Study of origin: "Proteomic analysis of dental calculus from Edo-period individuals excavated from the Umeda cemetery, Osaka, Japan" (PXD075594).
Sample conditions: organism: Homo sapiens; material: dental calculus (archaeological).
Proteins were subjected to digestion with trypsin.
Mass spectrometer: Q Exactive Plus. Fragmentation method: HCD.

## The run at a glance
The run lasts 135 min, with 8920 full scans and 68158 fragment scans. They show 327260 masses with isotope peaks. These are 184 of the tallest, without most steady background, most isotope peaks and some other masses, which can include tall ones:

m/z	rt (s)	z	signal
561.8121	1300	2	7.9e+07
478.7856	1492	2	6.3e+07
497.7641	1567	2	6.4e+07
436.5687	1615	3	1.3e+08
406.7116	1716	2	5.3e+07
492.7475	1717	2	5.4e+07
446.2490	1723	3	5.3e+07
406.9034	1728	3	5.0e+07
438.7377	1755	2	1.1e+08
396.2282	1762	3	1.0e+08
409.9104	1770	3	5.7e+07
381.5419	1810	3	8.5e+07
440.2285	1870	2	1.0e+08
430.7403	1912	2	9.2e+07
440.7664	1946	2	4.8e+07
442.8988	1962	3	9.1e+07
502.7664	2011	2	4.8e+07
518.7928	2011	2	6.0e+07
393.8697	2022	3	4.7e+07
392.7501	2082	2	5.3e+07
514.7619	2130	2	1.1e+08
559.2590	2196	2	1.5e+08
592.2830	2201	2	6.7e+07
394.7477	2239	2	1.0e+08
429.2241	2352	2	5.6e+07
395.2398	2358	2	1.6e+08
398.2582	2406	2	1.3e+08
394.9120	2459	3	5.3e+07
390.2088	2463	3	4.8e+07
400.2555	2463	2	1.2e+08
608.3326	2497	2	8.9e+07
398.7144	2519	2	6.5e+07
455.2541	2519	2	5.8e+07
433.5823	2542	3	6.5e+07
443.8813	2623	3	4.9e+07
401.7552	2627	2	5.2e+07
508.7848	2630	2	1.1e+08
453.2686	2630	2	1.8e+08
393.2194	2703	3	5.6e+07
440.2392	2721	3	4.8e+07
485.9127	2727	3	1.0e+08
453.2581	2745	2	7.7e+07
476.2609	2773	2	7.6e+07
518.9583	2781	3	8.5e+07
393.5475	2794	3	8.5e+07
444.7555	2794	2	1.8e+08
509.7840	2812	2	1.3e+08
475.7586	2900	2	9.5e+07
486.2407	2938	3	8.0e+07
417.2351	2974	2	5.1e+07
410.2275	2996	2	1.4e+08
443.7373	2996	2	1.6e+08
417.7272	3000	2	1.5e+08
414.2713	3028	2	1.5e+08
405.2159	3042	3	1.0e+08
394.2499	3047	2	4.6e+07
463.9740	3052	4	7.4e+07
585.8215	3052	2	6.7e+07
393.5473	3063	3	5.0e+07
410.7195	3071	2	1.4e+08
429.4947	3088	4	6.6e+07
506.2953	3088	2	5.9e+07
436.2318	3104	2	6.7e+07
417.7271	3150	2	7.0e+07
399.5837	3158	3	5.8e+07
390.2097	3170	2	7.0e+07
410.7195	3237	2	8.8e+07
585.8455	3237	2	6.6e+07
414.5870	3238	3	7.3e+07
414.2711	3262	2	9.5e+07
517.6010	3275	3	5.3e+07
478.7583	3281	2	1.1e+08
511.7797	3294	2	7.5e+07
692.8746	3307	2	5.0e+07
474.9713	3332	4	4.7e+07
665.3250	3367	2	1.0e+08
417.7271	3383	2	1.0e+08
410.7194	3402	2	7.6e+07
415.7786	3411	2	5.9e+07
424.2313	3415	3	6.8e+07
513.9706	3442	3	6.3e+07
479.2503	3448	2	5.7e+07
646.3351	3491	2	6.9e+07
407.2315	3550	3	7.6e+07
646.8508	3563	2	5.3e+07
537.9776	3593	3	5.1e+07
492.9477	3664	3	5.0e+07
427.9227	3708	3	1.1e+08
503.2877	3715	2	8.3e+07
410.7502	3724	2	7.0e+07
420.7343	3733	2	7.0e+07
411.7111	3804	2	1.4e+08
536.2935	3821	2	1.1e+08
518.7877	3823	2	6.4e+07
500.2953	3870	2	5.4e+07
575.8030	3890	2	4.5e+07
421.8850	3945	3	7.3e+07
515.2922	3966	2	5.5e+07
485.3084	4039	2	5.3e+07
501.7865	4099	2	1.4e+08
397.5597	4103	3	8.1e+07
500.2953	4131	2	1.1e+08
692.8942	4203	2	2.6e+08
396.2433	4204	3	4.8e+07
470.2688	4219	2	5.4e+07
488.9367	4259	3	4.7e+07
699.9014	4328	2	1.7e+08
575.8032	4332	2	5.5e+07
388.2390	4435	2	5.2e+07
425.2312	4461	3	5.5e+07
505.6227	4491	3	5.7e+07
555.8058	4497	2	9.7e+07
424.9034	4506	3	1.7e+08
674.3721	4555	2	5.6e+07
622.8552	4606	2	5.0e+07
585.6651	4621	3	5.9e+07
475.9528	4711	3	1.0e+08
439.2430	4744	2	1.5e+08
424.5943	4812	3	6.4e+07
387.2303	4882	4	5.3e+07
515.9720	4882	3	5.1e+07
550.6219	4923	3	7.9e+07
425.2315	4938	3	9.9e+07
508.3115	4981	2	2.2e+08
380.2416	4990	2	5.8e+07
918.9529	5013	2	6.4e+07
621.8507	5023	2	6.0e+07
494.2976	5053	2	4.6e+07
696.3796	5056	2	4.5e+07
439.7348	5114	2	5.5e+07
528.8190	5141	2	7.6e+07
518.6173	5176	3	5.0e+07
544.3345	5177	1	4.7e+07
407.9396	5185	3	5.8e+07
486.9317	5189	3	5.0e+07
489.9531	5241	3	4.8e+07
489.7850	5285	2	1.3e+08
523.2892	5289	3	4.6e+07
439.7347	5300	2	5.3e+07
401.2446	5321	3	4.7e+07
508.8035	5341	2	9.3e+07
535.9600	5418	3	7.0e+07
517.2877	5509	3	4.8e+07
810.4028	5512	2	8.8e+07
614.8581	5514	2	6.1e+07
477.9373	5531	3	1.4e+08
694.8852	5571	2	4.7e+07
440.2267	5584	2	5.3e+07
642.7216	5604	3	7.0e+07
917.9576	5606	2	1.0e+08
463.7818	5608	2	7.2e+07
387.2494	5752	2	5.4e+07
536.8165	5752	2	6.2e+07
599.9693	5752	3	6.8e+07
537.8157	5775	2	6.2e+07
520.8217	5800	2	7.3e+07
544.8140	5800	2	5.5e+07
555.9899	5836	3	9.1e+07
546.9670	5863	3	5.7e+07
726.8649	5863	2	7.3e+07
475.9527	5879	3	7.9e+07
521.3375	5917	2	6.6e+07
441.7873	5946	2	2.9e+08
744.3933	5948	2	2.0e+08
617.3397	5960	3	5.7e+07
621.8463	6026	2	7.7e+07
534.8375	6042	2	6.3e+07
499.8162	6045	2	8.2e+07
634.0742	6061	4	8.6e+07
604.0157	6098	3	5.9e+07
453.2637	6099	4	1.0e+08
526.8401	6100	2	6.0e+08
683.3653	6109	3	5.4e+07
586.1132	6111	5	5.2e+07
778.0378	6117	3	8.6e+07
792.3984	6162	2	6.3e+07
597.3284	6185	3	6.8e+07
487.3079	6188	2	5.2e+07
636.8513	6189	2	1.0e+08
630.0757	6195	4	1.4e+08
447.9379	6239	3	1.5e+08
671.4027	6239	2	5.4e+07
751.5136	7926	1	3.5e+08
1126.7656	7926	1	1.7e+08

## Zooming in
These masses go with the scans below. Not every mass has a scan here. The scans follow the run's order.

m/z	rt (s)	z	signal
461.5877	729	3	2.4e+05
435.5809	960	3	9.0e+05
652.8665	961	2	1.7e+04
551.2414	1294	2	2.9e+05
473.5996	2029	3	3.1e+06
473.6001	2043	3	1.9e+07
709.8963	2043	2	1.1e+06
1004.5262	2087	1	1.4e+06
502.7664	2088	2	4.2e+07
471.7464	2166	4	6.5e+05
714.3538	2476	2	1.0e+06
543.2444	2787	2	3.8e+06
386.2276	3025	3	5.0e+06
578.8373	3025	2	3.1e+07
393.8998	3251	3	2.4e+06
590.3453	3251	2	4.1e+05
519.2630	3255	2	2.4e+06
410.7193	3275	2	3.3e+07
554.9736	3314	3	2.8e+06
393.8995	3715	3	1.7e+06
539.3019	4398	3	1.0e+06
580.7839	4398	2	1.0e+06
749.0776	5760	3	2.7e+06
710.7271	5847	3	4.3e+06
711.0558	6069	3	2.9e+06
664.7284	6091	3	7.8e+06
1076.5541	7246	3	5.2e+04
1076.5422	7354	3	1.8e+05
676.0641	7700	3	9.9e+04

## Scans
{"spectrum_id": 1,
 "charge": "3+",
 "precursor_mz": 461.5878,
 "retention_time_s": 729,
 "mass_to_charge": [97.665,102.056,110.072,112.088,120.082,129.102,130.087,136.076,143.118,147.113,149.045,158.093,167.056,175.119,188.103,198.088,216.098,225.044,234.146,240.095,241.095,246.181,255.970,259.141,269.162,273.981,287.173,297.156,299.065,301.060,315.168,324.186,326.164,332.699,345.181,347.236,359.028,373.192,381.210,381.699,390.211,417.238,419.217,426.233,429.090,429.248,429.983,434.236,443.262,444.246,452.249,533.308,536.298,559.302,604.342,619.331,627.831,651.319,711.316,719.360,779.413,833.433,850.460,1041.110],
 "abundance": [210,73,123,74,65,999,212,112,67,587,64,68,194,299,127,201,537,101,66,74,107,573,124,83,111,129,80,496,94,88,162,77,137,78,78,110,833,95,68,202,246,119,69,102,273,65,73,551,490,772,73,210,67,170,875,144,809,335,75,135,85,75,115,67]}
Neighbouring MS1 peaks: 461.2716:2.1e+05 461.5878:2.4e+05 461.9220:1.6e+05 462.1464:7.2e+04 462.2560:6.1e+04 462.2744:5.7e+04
What each peak is:
  102.056 immonium E
  110.072 immonium H
  112.088 immonium R-17
  158.093 y1-17
  175.119 y1
  259.141 y2-17
  324.186 b5-17^2
  332.699 b5^2
  381.210 b6-18^2
  381.699 b6-17^2
  390.211 b6^2
  434.236 y4
  533.308 y5
  536.298 HRIE internal
  559.302 y10^2
  604.342 y6
  627.831 y11^2
  719.360 y7
  779.413 b6
  833.433 b7-17
  850.460 b7
Best match: KHRIEDAVSATR
Probability: 99%
Alternative assignments: none

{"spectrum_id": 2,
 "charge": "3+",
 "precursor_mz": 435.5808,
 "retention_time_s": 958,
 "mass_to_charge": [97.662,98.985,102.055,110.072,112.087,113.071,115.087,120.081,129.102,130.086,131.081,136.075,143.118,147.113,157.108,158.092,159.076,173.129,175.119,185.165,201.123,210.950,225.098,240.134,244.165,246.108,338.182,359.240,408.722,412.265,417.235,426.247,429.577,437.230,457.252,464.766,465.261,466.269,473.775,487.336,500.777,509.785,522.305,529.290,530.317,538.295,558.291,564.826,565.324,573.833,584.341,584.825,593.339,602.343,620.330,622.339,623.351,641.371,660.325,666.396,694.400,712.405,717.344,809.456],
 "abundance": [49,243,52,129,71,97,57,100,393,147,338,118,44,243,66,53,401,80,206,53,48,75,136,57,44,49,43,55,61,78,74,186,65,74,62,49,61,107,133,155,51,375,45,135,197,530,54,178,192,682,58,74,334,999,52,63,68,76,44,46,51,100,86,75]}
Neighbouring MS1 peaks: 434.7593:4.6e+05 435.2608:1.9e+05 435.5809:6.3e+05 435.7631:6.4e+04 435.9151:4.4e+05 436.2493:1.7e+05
What each peak is:
  112.087 immonium R-17
  129.102 y1-18
  130.086 y1-17
  131.081 a2
  147.113 y1
  159.076 b2
  201.123 y2-17
  246.108 b3
  429.577 prec-18^3
  464.766 y8-18^2
  465.261 y8-17^2
  473.775 y8^2
  487.336 y4
  530.317 y9^2
  564.826 y10-18^2
  565.324 y10-17^2
  573.833 y10^2
  593.339 y11-18^2
  602.343 y11^2
Best match: TGSLSRTDRIAK
Probability: 99%
Alternative assignments: none

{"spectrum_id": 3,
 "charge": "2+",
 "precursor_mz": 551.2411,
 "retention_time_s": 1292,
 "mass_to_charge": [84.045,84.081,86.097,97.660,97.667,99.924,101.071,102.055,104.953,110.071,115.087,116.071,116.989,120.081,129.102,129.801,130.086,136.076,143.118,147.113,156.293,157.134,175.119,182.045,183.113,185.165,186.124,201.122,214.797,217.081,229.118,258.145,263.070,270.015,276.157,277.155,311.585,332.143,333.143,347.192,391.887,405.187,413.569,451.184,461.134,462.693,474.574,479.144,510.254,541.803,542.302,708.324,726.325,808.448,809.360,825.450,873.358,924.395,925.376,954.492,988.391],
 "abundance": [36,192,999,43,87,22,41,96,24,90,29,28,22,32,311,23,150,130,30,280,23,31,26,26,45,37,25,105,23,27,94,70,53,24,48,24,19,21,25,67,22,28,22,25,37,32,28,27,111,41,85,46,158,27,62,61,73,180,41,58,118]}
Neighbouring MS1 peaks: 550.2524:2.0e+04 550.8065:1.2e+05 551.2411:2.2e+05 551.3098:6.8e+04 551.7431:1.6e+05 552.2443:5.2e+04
What each peak is:
  84.045 immonium E-18
  84.081 immonium K-17
  86.097 immonium L/I
  102.055 immonium E
  129.102 y1-18
  130.086 y1-17
  136.076 immonium Y
  147.113 y1
  201.122 a2
  217.081 SE internal
  229.118 b2
  258.145 y2-18
  263.070 DM[Oxidation] internal
  276.157 y2
  347.192 y3
  451.184 SEYA internal
  479.144 DM[Oxidation]SE internal
  510.254 y4
  708.324 y6-18
  726.325 y6
  809.360 y7-64
  873.358 y7
  924.395 y8-64
  988.391 y8
Best match: IDM[Oxidation]SEYAEK
Probability: 99%
Alternative assignments: none

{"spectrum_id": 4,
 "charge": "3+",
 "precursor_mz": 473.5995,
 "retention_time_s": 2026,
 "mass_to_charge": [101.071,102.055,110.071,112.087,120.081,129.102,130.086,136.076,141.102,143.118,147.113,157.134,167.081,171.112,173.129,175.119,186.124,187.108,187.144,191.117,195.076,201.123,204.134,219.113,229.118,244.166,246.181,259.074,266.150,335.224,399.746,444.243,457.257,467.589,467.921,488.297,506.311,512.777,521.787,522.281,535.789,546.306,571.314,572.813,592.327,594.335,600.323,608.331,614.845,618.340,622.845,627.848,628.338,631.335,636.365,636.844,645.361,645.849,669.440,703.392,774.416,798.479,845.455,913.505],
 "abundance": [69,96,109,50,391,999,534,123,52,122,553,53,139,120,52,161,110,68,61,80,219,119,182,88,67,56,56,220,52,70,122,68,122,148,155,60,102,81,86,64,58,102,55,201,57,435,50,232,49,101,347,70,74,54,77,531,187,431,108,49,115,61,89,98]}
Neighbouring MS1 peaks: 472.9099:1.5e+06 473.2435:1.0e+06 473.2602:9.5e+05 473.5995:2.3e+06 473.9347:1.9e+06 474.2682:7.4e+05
What each peak is:
  102.055 immonium E
  112.087 immonium R-17
  120.081 immonium F
  129.102 y1-18
  130.086 y1-17
  147.113 y1
  186.124 y2-18
  187.108 y2-17
  191.117 a2
  204.134 y2
  219.113 b2
  444.243 b8^2
  467.921 prec-17^3
  488.297 b4
  535.789 b10-17^2
  572.813 b11^2
  592.327 y12-17^2
  608.331 b12^2
  636.365 y13^2
  636.844 b13^2
Best match: FAIREGGRTVGAGK
Probability: 99%
Alternative assignments: none

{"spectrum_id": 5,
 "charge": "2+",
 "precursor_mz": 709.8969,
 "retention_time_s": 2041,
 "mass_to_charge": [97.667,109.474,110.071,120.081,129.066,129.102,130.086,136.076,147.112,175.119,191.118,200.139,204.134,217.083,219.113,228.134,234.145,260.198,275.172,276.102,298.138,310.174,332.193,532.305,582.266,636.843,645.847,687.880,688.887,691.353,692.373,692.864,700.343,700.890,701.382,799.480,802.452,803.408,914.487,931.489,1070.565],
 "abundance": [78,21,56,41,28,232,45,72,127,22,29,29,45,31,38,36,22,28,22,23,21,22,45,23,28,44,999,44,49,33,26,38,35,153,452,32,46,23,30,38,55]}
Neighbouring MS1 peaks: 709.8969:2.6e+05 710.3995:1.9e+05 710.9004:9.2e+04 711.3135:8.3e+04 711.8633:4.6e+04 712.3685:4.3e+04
The same neutral mass as scan 4, in a different charge state and at about the same time. Recurring here: scan 4's b2, b13^2, y1 and y2.
What each peak is:
  120.081 immonium F
  129.102 y1-18
  130.086 y1-17
  147.112 y1
  191.118 a2
  204.134 y2
  219.113 b2
  228.134 VGA internal
  275.172 y3
  332.193 b3
  532.305 y6
  636.843 b13^2
  700.890 prec-18^2
  701.382 prec-17^2
  802.452 y9
  931.489 y10
  1070.565 b10-17
Best match: FAIREGGRTVGAGK
Probability: 99%
Alternative assignments: none

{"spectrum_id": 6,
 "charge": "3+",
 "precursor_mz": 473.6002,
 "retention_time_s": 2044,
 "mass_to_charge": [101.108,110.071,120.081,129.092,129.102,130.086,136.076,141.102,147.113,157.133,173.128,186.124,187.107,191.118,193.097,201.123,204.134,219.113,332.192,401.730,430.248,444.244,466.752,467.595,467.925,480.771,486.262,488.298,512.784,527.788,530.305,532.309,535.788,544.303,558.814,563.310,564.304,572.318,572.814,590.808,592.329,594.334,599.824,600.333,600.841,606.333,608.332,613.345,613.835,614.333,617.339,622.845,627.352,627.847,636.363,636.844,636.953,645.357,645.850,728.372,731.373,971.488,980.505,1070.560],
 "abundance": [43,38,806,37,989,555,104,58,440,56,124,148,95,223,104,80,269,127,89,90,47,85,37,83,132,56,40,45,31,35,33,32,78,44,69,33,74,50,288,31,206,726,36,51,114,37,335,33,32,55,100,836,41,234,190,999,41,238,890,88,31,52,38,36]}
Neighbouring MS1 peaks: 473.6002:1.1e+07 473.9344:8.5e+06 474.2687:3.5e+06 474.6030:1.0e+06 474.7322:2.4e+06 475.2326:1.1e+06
Same neutral mass as scan 5, at another charge and at about the same time. The peaks in common include that scan's b2, b3, b13^2, y1, y2 and y6.
What each peak is:
  101.108 immonium K
  120.081 immonium F
  129.102 y1-18
  130.086 y1-17
  147.113 y1
  173.128 TV-28 internal
  186.124 y2-18
  187.107 y2-17
  191.118 a2
  201.123 TV internal
  204.134 y2
  219.113 b2
  332.192 b3
  401.730 y9^2
  444.244 b8^2
  467.595 prec-18^3
  467.925 prec-17^3
  488.298 b4
  532.309 y6
  535.788 b10-17^2
  544.303 b10^2
  564.304 b11-17^2
  572.814 b11^2
  592.329 y12-17^2
  599.824 b12-17^2
  600.841 y12^2
  608.332 b12^2
  617.339 b5
  627.352 y13-18^2
  636.363 y13^2
  636.844 b13^2
Best match: FAIREGGRTVGAGK
Probability: 99%
Alternative assignments: none

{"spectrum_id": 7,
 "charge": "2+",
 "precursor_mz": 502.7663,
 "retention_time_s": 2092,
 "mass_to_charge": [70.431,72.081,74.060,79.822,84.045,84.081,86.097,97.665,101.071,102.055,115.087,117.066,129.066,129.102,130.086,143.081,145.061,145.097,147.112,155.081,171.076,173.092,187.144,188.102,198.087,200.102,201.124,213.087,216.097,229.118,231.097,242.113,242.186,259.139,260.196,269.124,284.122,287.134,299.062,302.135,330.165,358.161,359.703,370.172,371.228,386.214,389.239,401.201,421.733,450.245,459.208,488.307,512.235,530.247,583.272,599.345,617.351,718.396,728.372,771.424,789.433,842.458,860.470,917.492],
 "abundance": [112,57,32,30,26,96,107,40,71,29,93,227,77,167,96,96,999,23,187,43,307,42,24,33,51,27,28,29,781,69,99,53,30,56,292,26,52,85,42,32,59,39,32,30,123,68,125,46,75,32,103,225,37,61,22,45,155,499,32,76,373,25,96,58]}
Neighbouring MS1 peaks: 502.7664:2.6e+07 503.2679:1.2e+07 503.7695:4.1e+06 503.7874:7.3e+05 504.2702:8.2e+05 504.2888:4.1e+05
What each peak is:
  72.081 immonium V
  74.060 immonium T
  84.045 immonium E-18
  84.081 immonium K-17
  86.097 immonium L/I
  101.071 GA-28 internal
  102.055 immonium E
  115.087 AA-28 internal
  117.066 a2
  129.066 GA internal
  129.102 y1-18
  130.086 y1-17
  143.081 AA internal
  145.061 b2
  145.097 AT-28 internal
  147.112 y1
  155.081 AT-18 internal
  173.092 AT internal
  188.102 a3
  198.087 b3-18
  200.102 GAA internal
  201.124 EV-28 internal
  213.087 TE-18 internal
  216.097 b3
  229.118 EV internal
  231.097 TE internal
  242.186 y2-18
  259.139 a4
  260.196 y2
  269.124 b4-18
  284.122 ATE-18 internal
  287.134 b4
  302.135 ATE internal
  330.165 TEV internal
  358.161 EVE internal
  359.703 y6^2
  370.172 b5-18
  371.228 y3-18
  386.214 y7-18^2
  389.239 y3
  401.201 ATEV internal
  421.733 y8-18^2
  450.245 y9-18^2
  459.208 TEVE internal
  488.307 y4
  599.345 y5-18
  617.351 y5
  718.396 y6
  771.424 y7-18
  789.433 y7
  842.458 y8-18
  860.470 y8
  917.492 y9
Best match: SGAATEVELK
Probability: 99%
Alternative assignments: none

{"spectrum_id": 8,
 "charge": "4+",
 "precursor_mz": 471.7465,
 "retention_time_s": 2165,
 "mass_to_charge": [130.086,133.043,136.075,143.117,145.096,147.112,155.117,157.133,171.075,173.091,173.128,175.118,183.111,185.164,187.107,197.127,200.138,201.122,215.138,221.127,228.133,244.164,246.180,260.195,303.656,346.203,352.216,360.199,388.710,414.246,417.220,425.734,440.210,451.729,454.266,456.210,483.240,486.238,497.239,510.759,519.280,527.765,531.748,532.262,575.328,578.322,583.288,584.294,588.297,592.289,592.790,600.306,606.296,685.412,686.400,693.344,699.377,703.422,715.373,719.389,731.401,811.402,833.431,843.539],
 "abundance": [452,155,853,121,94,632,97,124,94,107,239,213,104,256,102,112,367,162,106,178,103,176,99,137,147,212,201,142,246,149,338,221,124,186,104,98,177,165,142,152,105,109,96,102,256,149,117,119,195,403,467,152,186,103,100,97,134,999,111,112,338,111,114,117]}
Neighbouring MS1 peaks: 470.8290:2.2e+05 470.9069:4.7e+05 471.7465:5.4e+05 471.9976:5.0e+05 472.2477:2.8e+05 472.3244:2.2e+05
What each peak is:
  130.086 y1-17
  133.043 immonium C(cam)
  147.112 y1
  197.127 y3^2
  228.133 IGG internal
  303.656 b6^2
  352.216 y6^2
  360.199 b7^2
  388.710 b8^2
  417.220 b9^2
  497.239 b10^2
  519.280 b5
  531.748 b11-18^2
  583.288 y11^2
  588.297 b6-18
  686.400 y6-17
  703.422 y6
  719.389 b7
  833.431 b9
Best match: HRAPGSIGGC[Carbamidomethyl]STPGRVFK
Probability: 99%
Alternative assignments: none

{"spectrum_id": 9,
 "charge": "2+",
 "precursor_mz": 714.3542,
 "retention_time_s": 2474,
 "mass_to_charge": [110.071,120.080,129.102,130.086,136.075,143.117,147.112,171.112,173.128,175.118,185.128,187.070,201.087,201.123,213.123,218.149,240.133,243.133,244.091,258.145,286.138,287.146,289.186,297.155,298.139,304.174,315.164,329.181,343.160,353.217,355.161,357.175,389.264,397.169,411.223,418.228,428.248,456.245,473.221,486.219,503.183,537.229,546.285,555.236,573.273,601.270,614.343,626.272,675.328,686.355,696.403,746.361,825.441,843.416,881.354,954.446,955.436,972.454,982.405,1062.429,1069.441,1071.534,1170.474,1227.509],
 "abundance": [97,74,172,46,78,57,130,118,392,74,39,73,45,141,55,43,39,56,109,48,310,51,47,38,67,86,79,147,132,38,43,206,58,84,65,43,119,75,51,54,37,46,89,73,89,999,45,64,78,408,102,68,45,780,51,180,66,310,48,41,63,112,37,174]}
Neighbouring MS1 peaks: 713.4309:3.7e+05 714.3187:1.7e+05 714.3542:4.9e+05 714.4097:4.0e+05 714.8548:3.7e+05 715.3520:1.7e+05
What each peak is:
  129.102 y1-18
  130.086 y1-17
  143.117 a2
  147.112 y1
  171.112 b2
  201.123 y2-17
  218.149 y2
  244.091 GDA internal
  258.145 a3
  286.138 b3
  289.186 y3
  298.139 EPA internal
  329.181 a4
  343.160 GDAV internal
  355.161 PAEG internal
  357.175 b4
  418.228 y4
  428.248 a5
  456.245 b5
  546.285 y6
  555.236 PAEGAE internal
  675.328 y7
  746.361 y8
  843.416 y9
  954.446 y10-18
  955.436 y10-17
  972.454 y10
  1071.534 y11
Best match: LGDAVEPAEGAEAAK
Probability: 99%
Alternative assignments: none

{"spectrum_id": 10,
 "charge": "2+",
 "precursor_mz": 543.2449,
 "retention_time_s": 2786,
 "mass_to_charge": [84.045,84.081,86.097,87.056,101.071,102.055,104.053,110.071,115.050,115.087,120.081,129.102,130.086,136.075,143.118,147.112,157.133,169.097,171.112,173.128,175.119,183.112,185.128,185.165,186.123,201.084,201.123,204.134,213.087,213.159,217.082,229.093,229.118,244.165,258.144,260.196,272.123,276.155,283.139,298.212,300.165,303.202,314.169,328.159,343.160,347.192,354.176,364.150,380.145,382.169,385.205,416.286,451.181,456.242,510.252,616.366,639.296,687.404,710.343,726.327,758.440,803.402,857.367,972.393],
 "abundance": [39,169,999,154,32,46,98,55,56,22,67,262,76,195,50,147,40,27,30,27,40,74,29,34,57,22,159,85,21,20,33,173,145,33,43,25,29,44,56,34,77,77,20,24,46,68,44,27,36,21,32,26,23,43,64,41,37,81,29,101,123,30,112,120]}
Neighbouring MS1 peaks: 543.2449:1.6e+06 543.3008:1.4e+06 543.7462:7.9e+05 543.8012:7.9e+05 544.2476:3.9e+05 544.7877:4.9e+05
Relative to scan 3, the neutral mass is about 15.99 Da lighter. Shared peaks include that scan's b2, y1, y2, y3, y4 and y6. Shifted by that mass: that scan's y7 to 857.367, y8 to 972.393.
What each peak is:
  84.045 immonium E-18
  84.081 immonium K-17
  86.097 immonium L/I
  102.055 immonium E
  104.053 immonium M
  129.102 y1-18
  130.086 y1-17
  136.075 immonium Y
  147.112 y1
  201.123 a2
  217.082 SE internal
  229.118 b2
  258.144 y2-18
  276.155 y2
  347.192 y3
  364.150 EYA internal
  380.145 SEY internal
  451.181 SEYA internal
  510.252 y4
  639.296 y5
  726.327 y6
  857.367 y7
  972.393 y8
Best match: IDMSEYAEK
Probability: 99%
Alternative assignments: none

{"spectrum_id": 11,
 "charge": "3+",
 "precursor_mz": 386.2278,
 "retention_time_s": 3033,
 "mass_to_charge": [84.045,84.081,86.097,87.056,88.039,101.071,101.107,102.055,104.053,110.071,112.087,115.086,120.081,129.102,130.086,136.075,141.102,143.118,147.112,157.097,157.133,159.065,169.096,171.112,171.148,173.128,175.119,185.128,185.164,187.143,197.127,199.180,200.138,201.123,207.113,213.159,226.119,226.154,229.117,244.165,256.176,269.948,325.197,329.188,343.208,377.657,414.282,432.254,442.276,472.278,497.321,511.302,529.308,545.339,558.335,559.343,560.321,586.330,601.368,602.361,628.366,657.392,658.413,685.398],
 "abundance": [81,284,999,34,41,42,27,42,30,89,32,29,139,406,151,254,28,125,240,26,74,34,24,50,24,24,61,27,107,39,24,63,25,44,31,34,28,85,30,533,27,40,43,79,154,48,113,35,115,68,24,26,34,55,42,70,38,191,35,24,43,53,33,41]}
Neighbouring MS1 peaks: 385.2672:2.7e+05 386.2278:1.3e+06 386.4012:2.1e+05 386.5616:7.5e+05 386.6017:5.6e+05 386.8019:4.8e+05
What each peak is:
  84.081 immonium K-17
  86.097 immonium L/I
  88.039 immonium D
  101.107 immonium K
  112.087 immonium R-17
  120.081 b2-17^2
  129.102 y1-18
  130.086 y1-17
  147.112 y1
  157.097 GV internal
  185.164 VL-28 internal
  201.123 LD-28 internal
  213.159 VL internal
  226.154 y2-18
  229.117 LD internal
  244.165 y2
  256.176 b2
  325.197 b3-18
  343.208 b3
  414.282 a4
  442.276 b4
  472.278 y4
  511.302 b5-18
  529.308 b5
  558.335 a6
  586.330 b6
  628.366 y6
  685.398 b7
Best match: RVSVSGVLDPK
Probability: 99%
Alternative assignments: none

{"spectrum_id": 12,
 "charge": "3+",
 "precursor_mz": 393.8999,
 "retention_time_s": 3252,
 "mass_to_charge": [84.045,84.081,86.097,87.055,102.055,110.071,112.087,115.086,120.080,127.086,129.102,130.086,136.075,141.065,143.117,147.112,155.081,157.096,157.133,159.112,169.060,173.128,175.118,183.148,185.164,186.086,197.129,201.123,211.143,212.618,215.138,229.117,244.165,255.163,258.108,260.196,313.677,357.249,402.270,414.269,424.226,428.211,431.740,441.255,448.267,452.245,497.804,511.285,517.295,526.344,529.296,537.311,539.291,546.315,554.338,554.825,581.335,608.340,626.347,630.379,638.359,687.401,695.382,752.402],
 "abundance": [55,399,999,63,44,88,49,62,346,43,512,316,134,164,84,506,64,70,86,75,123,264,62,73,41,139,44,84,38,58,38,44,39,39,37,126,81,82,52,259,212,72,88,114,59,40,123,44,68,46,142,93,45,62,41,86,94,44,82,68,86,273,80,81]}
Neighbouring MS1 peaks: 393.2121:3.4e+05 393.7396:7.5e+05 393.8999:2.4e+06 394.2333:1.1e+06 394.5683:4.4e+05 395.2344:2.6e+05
What each peak is:
  84.081 immonium K-17
  86.097 immonium L/I
  87.055 immonium N
  112.087 immonium R-17
  127.086 GP-28 internal
  129.102 y1-18
  130.086 y1-17
  147.112 y1
  155.081 GP internal
  169.060 b2-17
  183.148 LP-28 internal
  186.086 b2
  211.143 LP internal
  212.618 b4-17^2
  260.196 y2
  313.677 y6^2
  357.249 y3
  414.269 y4
  424.226 b4-17
  441.255 b4
  448.267 y8^2
  497.804 y9^2
  517.295 b10^2
  526.344 a5
  529.296 y5
  537.311 b5-17
  546.315 y10-17^2
  554.338 b5
  554.825 y10^2
  626.347 y6
Best match: ANVRLPN[Deamidated]GPLK
Probability: 99%
Alternative assignments: none

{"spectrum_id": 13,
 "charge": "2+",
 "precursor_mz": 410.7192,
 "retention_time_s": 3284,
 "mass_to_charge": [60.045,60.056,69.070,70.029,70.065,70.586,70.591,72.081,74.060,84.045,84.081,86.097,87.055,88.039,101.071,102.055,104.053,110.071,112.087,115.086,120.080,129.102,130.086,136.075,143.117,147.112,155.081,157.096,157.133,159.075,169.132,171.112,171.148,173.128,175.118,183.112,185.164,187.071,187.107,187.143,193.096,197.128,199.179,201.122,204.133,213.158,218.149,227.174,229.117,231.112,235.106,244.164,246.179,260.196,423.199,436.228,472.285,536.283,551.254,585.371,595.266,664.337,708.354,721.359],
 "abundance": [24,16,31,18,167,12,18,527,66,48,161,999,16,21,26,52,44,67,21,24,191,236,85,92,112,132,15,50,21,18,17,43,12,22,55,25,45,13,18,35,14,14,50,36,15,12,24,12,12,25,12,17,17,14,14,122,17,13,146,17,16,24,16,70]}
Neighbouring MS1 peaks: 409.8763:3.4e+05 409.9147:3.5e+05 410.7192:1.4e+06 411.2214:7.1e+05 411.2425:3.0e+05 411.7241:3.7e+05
What each peak is: nothing assigned
Best match: none found

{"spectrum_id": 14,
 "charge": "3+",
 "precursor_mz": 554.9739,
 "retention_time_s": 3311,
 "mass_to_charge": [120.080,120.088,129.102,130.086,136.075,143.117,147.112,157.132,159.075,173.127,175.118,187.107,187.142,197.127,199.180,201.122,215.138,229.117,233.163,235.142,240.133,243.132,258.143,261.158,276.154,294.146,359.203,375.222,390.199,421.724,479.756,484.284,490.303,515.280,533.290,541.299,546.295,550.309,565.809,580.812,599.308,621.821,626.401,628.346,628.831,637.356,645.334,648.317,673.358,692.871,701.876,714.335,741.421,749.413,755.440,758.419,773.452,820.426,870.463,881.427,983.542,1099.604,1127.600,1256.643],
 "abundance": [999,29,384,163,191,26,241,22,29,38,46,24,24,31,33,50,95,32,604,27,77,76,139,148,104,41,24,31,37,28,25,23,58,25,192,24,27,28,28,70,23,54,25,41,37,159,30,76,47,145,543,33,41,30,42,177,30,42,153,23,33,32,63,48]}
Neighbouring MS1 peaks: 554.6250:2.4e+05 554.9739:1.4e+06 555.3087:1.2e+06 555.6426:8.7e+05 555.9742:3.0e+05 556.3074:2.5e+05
What each peak is:
  120.080 immonium F
  129.102 y1-18
  130.086 y1-17
  147.112 y1
  159.075 GT internal
  173.127 TV-28 internal
  201.122 TV internal
  215.138 LE-28 internal
  229.117 VE internal
  233.163 a2
  243.132 LE internal
  258.143 y2-18
  261.158 b2
  276.154 y2
  375.222 y3
  390.199 b3
  515.280 y5-18
  533.290 y5
  565.809 b9^2
  580.812 y10^2
  628.346 y11-18^2
  637.356 y11^2
  648.317 y6
  692.871 y12-18^2
  701.876 y12^2
  741.421 b6-17
  749.413 y13-18^2
  758.419 y13^2
Best match: FLEIVRKEN[Deamidated]GTVEK
Probability: 99%
Alternative assignments: none

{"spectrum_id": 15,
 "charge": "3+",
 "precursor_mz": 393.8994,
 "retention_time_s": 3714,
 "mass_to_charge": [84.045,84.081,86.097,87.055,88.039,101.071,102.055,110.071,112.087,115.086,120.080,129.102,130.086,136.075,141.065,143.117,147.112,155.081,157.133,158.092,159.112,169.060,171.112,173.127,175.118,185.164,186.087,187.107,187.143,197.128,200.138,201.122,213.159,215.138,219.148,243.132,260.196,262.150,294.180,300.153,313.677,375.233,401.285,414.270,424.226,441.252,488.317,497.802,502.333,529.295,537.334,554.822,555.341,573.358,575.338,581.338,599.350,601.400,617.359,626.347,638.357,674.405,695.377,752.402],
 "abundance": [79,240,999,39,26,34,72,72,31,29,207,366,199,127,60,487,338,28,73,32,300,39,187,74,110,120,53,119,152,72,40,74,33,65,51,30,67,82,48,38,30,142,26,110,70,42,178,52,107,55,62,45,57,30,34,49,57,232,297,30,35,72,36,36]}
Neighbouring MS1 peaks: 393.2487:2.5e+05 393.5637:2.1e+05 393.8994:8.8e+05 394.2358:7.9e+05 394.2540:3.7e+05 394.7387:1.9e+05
The same precursor as scan 12, but 8 min later. The peaks in common include scan 12's y1, y2, y4, y5, y6, y6^2, y9^2 and y10^2.
What each peak is:
  84.081 immonium K-17
  86.097 immonium L/I
  87.055 immonium N
  112.087 immonium R-17
  129.102 y1-18
  130.086 y1-17
  147.112 y1
  158.092 a2
  169.060 b2-17
  186.087 b2
  260.196 y2
  313.677 y6^2
  414.270 y4
  424.226 b4-17
  441.252 b4
  497.802 y9^2
  529.295 y5
  554.822 y10^2
  626.347 y6
Best match: ANVRLPN[Deamidated]GPLK
Probability: 99%
Alternative assignments: none

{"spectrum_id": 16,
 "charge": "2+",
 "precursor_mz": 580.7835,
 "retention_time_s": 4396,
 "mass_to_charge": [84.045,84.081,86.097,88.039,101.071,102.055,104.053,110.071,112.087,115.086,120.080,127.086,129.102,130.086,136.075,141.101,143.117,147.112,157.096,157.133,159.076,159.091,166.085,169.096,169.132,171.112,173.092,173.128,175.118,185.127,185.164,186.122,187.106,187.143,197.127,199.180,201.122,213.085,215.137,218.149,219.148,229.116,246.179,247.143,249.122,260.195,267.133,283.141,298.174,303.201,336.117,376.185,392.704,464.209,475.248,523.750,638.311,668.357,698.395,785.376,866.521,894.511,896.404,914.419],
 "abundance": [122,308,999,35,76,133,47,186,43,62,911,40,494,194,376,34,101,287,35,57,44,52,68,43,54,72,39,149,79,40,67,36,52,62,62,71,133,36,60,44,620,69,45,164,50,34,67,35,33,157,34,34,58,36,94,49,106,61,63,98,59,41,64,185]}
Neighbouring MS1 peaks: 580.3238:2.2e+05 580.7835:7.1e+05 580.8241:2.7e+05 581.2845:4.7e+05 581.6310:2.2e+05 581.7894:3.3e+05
What each peak is:
  84.045 immonium E-18
  84.081 immonium K-17
  102.055 immonium E
  120.080 immonium F
  129.102 y1-18
  130.086 y1-17
  136.075 immonium Y
  147.112 y1
  157.096 GV internal
  201.122 VE-28 internal
  219.148 a2
  229.116 VE internal
  246.179 y2
  247.143 b2
  303.201 y3
  336.117 YGN[Deamidated] internal
  376.185 b3
  475.248 y5
  638.311 y6
  785.376 y7
  896.404 y8-18
  914.419 y8
Best match: FVEFYGN[Deamidated]GVK
Probability: 98%
Alternative assignments: none

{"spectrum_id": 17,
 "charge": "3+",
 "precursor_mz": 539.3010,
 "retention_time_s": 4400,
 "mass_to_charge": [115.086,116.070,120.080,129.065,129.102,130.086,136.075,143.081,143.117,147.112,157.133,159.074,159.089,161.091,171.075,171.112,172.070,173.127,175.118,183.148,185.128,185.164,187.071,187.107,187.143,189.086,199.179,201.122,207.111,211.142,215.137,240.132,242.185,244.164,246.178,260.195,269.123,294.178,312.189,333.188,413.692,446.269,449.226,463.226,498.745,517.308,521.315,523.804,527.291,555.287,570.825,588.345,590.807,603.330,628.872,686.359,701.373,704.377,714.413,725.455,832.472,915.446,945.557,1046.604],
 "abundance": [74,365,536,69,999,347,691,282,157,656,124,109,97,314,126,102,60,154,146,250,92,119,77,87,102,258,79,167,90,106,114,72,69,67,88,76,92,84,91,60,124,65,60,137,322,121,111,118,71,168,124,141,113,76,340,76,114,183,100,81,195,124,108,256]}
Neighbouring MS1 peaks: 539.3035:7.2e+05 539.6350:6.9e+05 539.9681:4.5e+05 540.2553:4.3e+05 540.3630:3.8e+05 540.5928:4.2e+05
What each peak is:
  129.102 y1-18
  130.086 y1-17
  147.112 y1
  161.091 a2
  171.075 b2-18
  189.086 b2
  246.178 y2
  269.123 GNP internal
  294.178 PIT-18 internal
  312.189 PIT internal
  523.804 y9^2
  603.330 y5
  628.872 y11^2
  704.377 y6
  832.472 y7
  945.557 y8
  1046.604 y9
Best match: STGNPITIKTEDLVK
Probability: 99%
Alternative assignments: none

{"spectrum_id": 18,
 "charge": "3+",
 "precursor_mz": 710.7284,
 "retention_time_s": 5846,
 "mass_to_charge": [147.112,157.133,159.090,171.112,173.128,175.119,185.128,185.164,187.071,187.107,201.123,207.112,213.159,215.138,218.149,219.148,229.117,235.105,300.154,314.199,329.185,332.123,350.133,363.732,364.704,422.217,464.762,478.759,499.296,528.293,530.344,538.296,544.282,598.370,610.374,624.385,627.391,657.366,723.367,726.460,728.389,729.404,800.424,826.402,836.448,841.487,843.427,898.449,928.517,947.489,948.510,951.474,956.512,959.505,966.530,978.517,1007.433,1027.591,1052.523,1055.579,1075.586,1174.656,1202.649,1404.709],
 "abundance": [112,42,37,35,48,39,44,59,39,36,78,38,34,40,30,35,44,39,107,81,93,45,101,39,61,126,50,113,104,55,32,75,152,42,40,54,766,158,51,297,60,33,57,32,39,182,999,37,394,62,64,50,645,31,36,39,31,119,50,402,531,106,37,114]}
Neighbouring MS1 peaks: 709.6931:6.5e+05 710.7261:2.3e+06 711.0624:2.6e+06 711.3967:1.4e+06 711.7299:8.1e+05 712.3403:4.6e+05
What each peak is:
  147.112 y1
  157.133 AL-28 internal
  171.112 VA internal
  185.128 AL internal
  185.164 LV-28 internal
  187.071 AD internal
  201.123 y2-17
  207.112 FS-28 internal
  213.159 LV internal
  218.149 y2
  229.117 DL internal
  235.105 FS internal
  300.154 LAD internal
  314.199 y6^2
  329.185 b6^2
  332.123 FSD-18 internal
  350.133 FSD internal
  363.732 y7^2
  364.704 b7^2
  422.217 b8^2
  464.762 y9^2
  478.759 b9^2
  528.293 b10^2
  530.344 y5
  538.296 y10^2
  544.282 b5
  627.391 y6
  657.366 b6
  726.460 y7
  826.402 b8-17
  841.487 y8
  843.427 b8
  928.517 y9
  956.512 b9
  1027.591 a10
  1055.579 b10
  1075.586 y10
  1174.656 y11
  1202.649 b11
  1404.709 b13
Best match: RTNTALADLVFSDVPGRVAK
Probability: 99%
Alternative assignments: none

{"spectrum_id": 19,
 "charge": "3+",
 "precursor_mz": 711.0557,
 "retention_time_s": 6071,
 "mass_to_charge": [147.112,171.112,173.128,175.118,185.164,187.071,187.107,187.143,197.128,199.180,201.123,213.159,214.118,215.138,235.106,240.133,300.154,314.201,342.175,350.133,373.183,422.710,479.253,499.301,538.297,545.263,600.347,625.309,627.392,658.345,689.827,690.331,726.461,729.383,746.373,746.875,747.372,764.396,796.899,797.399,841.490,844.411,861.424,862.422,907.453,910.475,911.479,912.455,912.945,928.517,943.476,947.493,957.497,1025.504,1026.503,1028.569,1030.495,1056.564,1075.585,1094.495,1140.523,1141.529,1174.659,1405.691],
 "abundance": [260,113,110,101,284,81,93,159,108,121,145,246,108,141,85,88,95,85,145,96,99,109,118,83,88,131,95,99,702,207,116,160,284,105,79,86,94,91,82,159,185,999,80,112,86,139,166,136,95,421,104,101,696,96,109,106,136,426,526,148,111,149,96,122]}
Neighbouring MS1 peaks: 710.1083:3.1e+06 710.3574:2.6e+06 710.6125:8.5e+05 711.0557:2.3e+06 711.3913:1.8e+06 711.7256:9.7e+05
Relative to scan 18, this peptide measures about 0.98 Da heavier. Recurring here: that scan's y6, y6^2, y7, y8, y9, y10, y10^2 and y11. Moved by the same mass, divided by the ion's charge: scan 18's b5 to 545.263, b6 to 658.345, b8 to 844.411, b8^2 to 422.710, b9 to 957.497.
What each peak is:
  147.112 y1
  171.112 VA internal
  185.164 LV-28 internal
  187.071 AD internal
  197.128 VP internal
  201.123 y2-17
  213.159 LV internal
  235.106 FS internal
  300.154 LAD internal
  314.201 y6^2
  350.133 FSD internal
  373.183 b3
  422.710 b8^2
  479.253 b9^2
  538.297 y10^2
  545.263 b5
  627.392 y6
  658.345 b6
  726.461 y7
  729.383 b7
  841.490 y8
  844.411 b8
  928.517 y9
  957.497 b9
  1028.569 a10
  1056.564 b10
  1075.585 y10
  1174.659 y11
  1405.691 b13
Best match: RTN[Deamidated]TALADLVFSDVPGRVAK
Probability: 95%
Alternative assignments: none

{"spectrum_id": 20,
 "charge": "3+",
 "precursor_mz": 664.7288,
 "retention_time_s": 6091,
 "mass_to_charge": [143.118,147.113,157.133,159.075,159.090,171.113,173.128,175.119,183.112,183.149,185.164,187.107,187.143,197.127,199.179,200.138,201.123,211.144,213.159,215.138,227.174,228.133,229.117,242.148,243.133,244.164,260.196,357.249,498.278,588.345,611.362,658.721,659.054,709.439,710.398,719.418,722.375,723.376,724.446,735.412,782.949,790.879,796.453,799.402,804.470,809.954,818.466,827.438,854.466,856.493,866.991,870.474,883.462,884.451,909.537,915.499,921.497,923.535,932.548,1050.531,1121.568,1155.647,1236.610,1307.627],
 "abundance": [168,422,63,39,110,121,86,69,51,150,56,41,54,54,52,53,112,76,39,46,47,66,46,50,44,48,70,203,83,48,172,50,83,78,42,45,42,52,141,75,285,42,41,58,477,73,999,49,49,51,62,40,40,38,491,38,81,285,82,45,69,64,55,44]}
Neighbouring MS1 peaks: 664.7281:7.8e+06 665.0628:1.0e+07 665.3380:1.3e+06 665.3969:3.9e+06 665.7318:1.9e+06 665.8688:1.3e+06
What each peak is:
  143.118 VA-28 internal
  147.113 y1
  171.113 VA internal
  173.128 LS-28 internal
  183.112 LS-18 internal
  183.149 PI-28 internal
  199.179 LL-28 internal
  200.138 NL-28 internal
  201.123 LS internal
  211.144 PI internal
  227.174 LL internal
  228.133 NL internal
  260.196 y2
  357.249 y3
  498.278 b6
  611.362 b7
  658.721 prec-18^3
  659.054 prec-17^3
  724.446 b8
  782.949 b16^2
  809.954 b17-17^2
  818.466 b17^2
  866.991 b18^2
  909.537 y19-18^2
  923.535 b19^2
  1155.647 y11
Best match: RGGGVALLLSNLREAGAPIK
Probability: 90%
Alternative assignments: none

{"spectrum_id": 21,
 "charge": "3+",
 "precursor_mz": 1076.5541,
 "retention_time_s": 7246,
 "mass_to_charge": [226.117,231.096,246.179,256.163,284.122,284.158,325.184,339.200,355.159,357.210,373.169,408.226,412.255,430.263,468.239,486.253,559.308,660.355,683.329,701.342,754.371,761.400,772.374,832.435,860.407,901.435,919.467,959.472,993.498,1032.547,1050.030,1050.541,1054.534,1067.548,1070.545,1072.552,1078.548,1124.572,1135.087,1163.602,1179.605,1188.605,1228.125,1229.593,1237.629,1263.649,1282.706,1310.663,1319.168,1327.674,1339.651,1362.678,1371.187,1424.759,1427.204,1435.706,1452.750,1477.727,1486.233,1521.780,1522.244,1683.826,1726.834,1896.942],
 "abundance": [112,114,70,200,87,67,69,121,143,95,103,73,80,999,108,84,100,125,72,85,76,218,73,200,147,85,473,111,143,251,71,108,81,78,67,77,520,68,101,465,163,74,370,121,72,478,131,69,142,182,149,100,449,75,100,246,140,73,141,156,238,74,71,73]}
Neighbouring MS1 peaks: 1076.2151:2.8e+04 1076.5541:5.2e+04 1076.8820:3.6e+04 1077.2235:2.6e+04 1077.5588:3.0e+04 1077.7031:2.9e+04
What each peak is:
  231.096 TE internal
  246.179 y2
  256.163 b3
  284.158 PSV internal
  339.200 b4-18
  357.210 b4
  373.169 AATE internal
  412.255 y4-18
  430.263 y4
  468.239 b5-18
  486.253 b5
  559.308 y5
  660.355 y6
  683.329 b7-18
  701.342 b7
  754.371 b8-18
  761.400 y7
  772.374 b8
  832.435 y8
  919.467 y9
  993.498 y17^2
  1032.547 y10
  1050.030 y18^2
  1050.541 y18^2 isotope
  1070.545 prec-17^3
  1078.548 y19^2
  1135.087 y20^2
  1163.602 y21^2
  1179.605 y11
  1228.125 y22^2
  1263.649 y23^2
  1319.168 y24-17^2
  1327.674 y24^2
  1339.651 y12
  1362.678 y25-17^2
  1371.187 y25^2
  1427.204 y26-17^2
  1435.706 y26^2
  1477.727 y27-17^2
  1486.233 y27^2
Best match: IAATESQAEGIGLFRTELC[Carbamidomethyl]FLSATTEPSVK picked at isotope +1
Probability: 99%
Alternative assignments: none

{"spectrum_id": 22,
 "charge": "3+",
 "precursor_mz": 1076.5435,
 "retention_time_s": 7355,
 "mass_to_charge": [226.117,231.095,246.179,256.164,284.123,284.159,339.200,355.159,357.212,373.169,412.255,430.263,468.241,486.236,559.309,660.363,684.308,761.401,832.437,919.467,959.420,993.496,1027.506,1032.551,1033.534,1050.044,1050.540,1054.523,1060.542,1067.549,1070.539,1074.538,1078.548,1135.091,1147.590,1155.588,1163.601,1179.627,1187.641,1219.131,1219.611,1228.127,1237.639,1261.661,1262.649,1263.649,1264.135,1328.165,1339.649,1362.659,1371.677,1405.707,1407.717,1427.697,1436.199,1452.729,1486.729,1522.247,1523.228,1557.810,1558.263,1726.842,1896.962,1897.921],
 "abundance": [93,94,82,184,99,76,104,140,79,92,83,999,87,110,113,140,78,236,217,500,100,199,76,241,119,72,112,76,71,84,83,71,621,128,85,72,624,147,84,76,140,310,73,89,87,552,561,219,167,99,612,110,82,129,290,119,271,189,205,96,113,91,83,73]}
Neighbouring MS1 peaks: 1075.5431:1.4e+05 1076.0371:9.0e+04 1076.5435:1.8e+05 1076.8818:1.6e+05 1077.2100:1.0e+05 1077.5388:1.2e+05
What each peak is:
  231.095 TE internal
  246.179 y2
  256.164 b3
  284.159 PSV internal
  339.200 b4-18
  357.212 b4
  373.169 AATE internal
  412.255 y4-18
  430.263 y4
  468.241 b5-18
  559.309 y5
  684.308 b7-18
  761.401 y7
  832.437 y8
  919.467 y9
  959.420 b10
  993.496 y17^2
  1032.551 y10
  1050.044 y18^2
  1050.540 y18^2 isotope
  1070.539 prec-18^3
  1078.548 y19^2
  1135.091 y20^2
  1163.601 y21^2
  1179.627 y11
  1219.131 y22-18^2
  1219.611 y22-17^2
  1228.127 y22^2
  1263.649 y23^2
  1328.165 y24^2
  1339.649 y12
  1362.659 y25-18^2
  1371.677 y25^2
  1427.697 y26-17^2
  1436.199 y26^2
  1452.729 y13
  1486.729 y27^2
  1522.247 y28^2
Best match: IAATESQ[Deamidated]AEGIGLFRTELC[Carbamidomethyl]FLSATTEPSVK
Probability: 98%
Alternative assignments: none

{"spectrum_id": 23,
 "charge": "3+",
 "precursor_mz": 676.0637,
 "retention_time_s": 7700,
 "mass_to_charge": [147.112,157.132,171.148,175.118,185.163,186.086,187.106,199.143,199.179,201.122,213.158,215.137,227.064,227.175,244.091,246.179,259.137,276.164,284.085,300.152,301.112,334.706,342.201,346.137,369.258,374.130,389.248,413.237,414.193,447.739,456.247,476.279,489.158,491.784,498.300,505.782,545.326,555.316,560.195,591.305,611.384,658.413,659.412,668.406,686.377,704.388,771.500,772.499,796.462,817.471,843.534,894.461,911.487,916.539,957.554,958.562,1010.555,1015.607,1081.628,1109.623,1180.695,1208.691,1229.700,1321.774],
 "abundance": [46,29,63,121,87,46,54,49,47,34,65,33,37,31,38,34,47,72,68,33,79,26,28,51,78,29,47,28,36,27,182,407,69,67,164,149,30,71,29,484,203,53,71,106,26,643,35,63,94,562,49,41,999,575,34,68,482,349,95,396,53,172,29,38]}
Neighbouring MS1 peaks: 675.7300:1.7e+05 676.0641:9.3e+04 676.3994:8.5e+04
What each peak is:
  171.148 VV-28 internal
  175.118 y1
  185.163 LV-28 internal
  186.086 GQ internal
  199.143 VV internal
  199.179 LL-28 internal
  201.122 SI internal
  213.158 LV internal
  215.137 IT internal
  227.175 LL internal
  244.091 QD internal
  259.137 y2-17
  276.164 y2
  300.152 ELG internal
  301.112 GQD internal
  334.706 b6^2
  342.201 LVE internal
  369.258 b3
  389.248 y3
  413.237 DVVV internal
  414.193 LGQD internal
  447.739 b8-17^2
  456.247 b8^2
  476.279 y4
  498.300 b4
  505.782 b9^2
  555.316 b10^2
  591.305 y5
  611.384 b5
  668.406 b6
  686.377 y6-18
  704.388 y6
  796.462 b7
  817.471 y7
  894.461 b8-17
  911.487 b8
  916.539 y8
  1010.555 b9
  1015.607 y9
  1081.628 a10
  1109.623 b10
  1180.695 a11
  1208.691 b11
  1229.700 y11
  1321.774 b12
Best match: RLVELGQDVVVLLDSITR picked at isotope +1
Probability: 99%
Alternative assignments: none

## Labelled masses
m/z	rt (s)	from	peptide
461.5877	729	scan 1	KHRIEDAVSATR
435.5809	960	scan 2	TGSLSRTDRIAK
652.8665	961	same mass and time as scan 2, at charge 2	TGSLSRTDRIAK
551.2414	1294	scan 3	IDM[Oxidation]SEYAEK
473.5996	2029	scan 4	FAIREGGRTVGAGK
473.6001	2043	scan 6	FAIREGGRTVGAGK
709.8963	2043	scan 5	FAIREGGRTVGAGK
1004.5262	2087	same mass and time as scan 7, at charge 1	SGAATEVELK
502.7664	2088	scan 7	SGAATEVELK
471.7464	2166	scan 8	HRAPGSIGGC[Carbamidomethyl]STPGRVFK
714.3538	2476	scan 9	LGDAVEPAEGAEAAK
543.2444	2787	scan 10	IDMSEYAEK
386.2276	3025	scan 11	RVSVSGVLDPK
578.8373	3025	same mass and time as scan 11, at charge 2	RVSVSGVLDPK
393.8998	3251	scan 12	ANVRLPN[Deamidated]GPLK
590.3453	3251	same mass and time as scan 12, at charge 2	ANVRLPN[Deamidated]GPLK
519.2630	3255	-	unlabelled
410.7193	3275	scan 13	unlabelled
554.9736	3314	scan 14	FLEIVRKEN[Deamidated]GTVEK
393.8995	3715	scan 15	ANVRLPN[Deamidated]GPLK
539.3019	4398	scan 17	STGNPITIKTEDLVK
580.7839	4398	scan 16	FVEFYGN[Deamidated]GVK
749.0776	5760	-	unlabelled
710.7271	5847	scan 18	RTNTALADLVFSDVPGRVAK
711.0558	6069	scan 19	RTN[Deamidated]TALADLVFSDVPGRVAK
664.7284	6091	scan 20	RGGGVALLLSNLREAGAPIK
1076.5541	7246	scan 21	IAATESQAEGIGLFRTELC[Carbamidomethyl]FLSATTEPSVK picked at isotope +1
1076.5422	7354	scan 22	IAATESQ[Deamidated]AEGIGLFRTELC[Carbamidomethyl]FLSATTEPSVK
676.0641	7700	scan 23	RLVELGQDVVVLLDSITR picked at isotope +1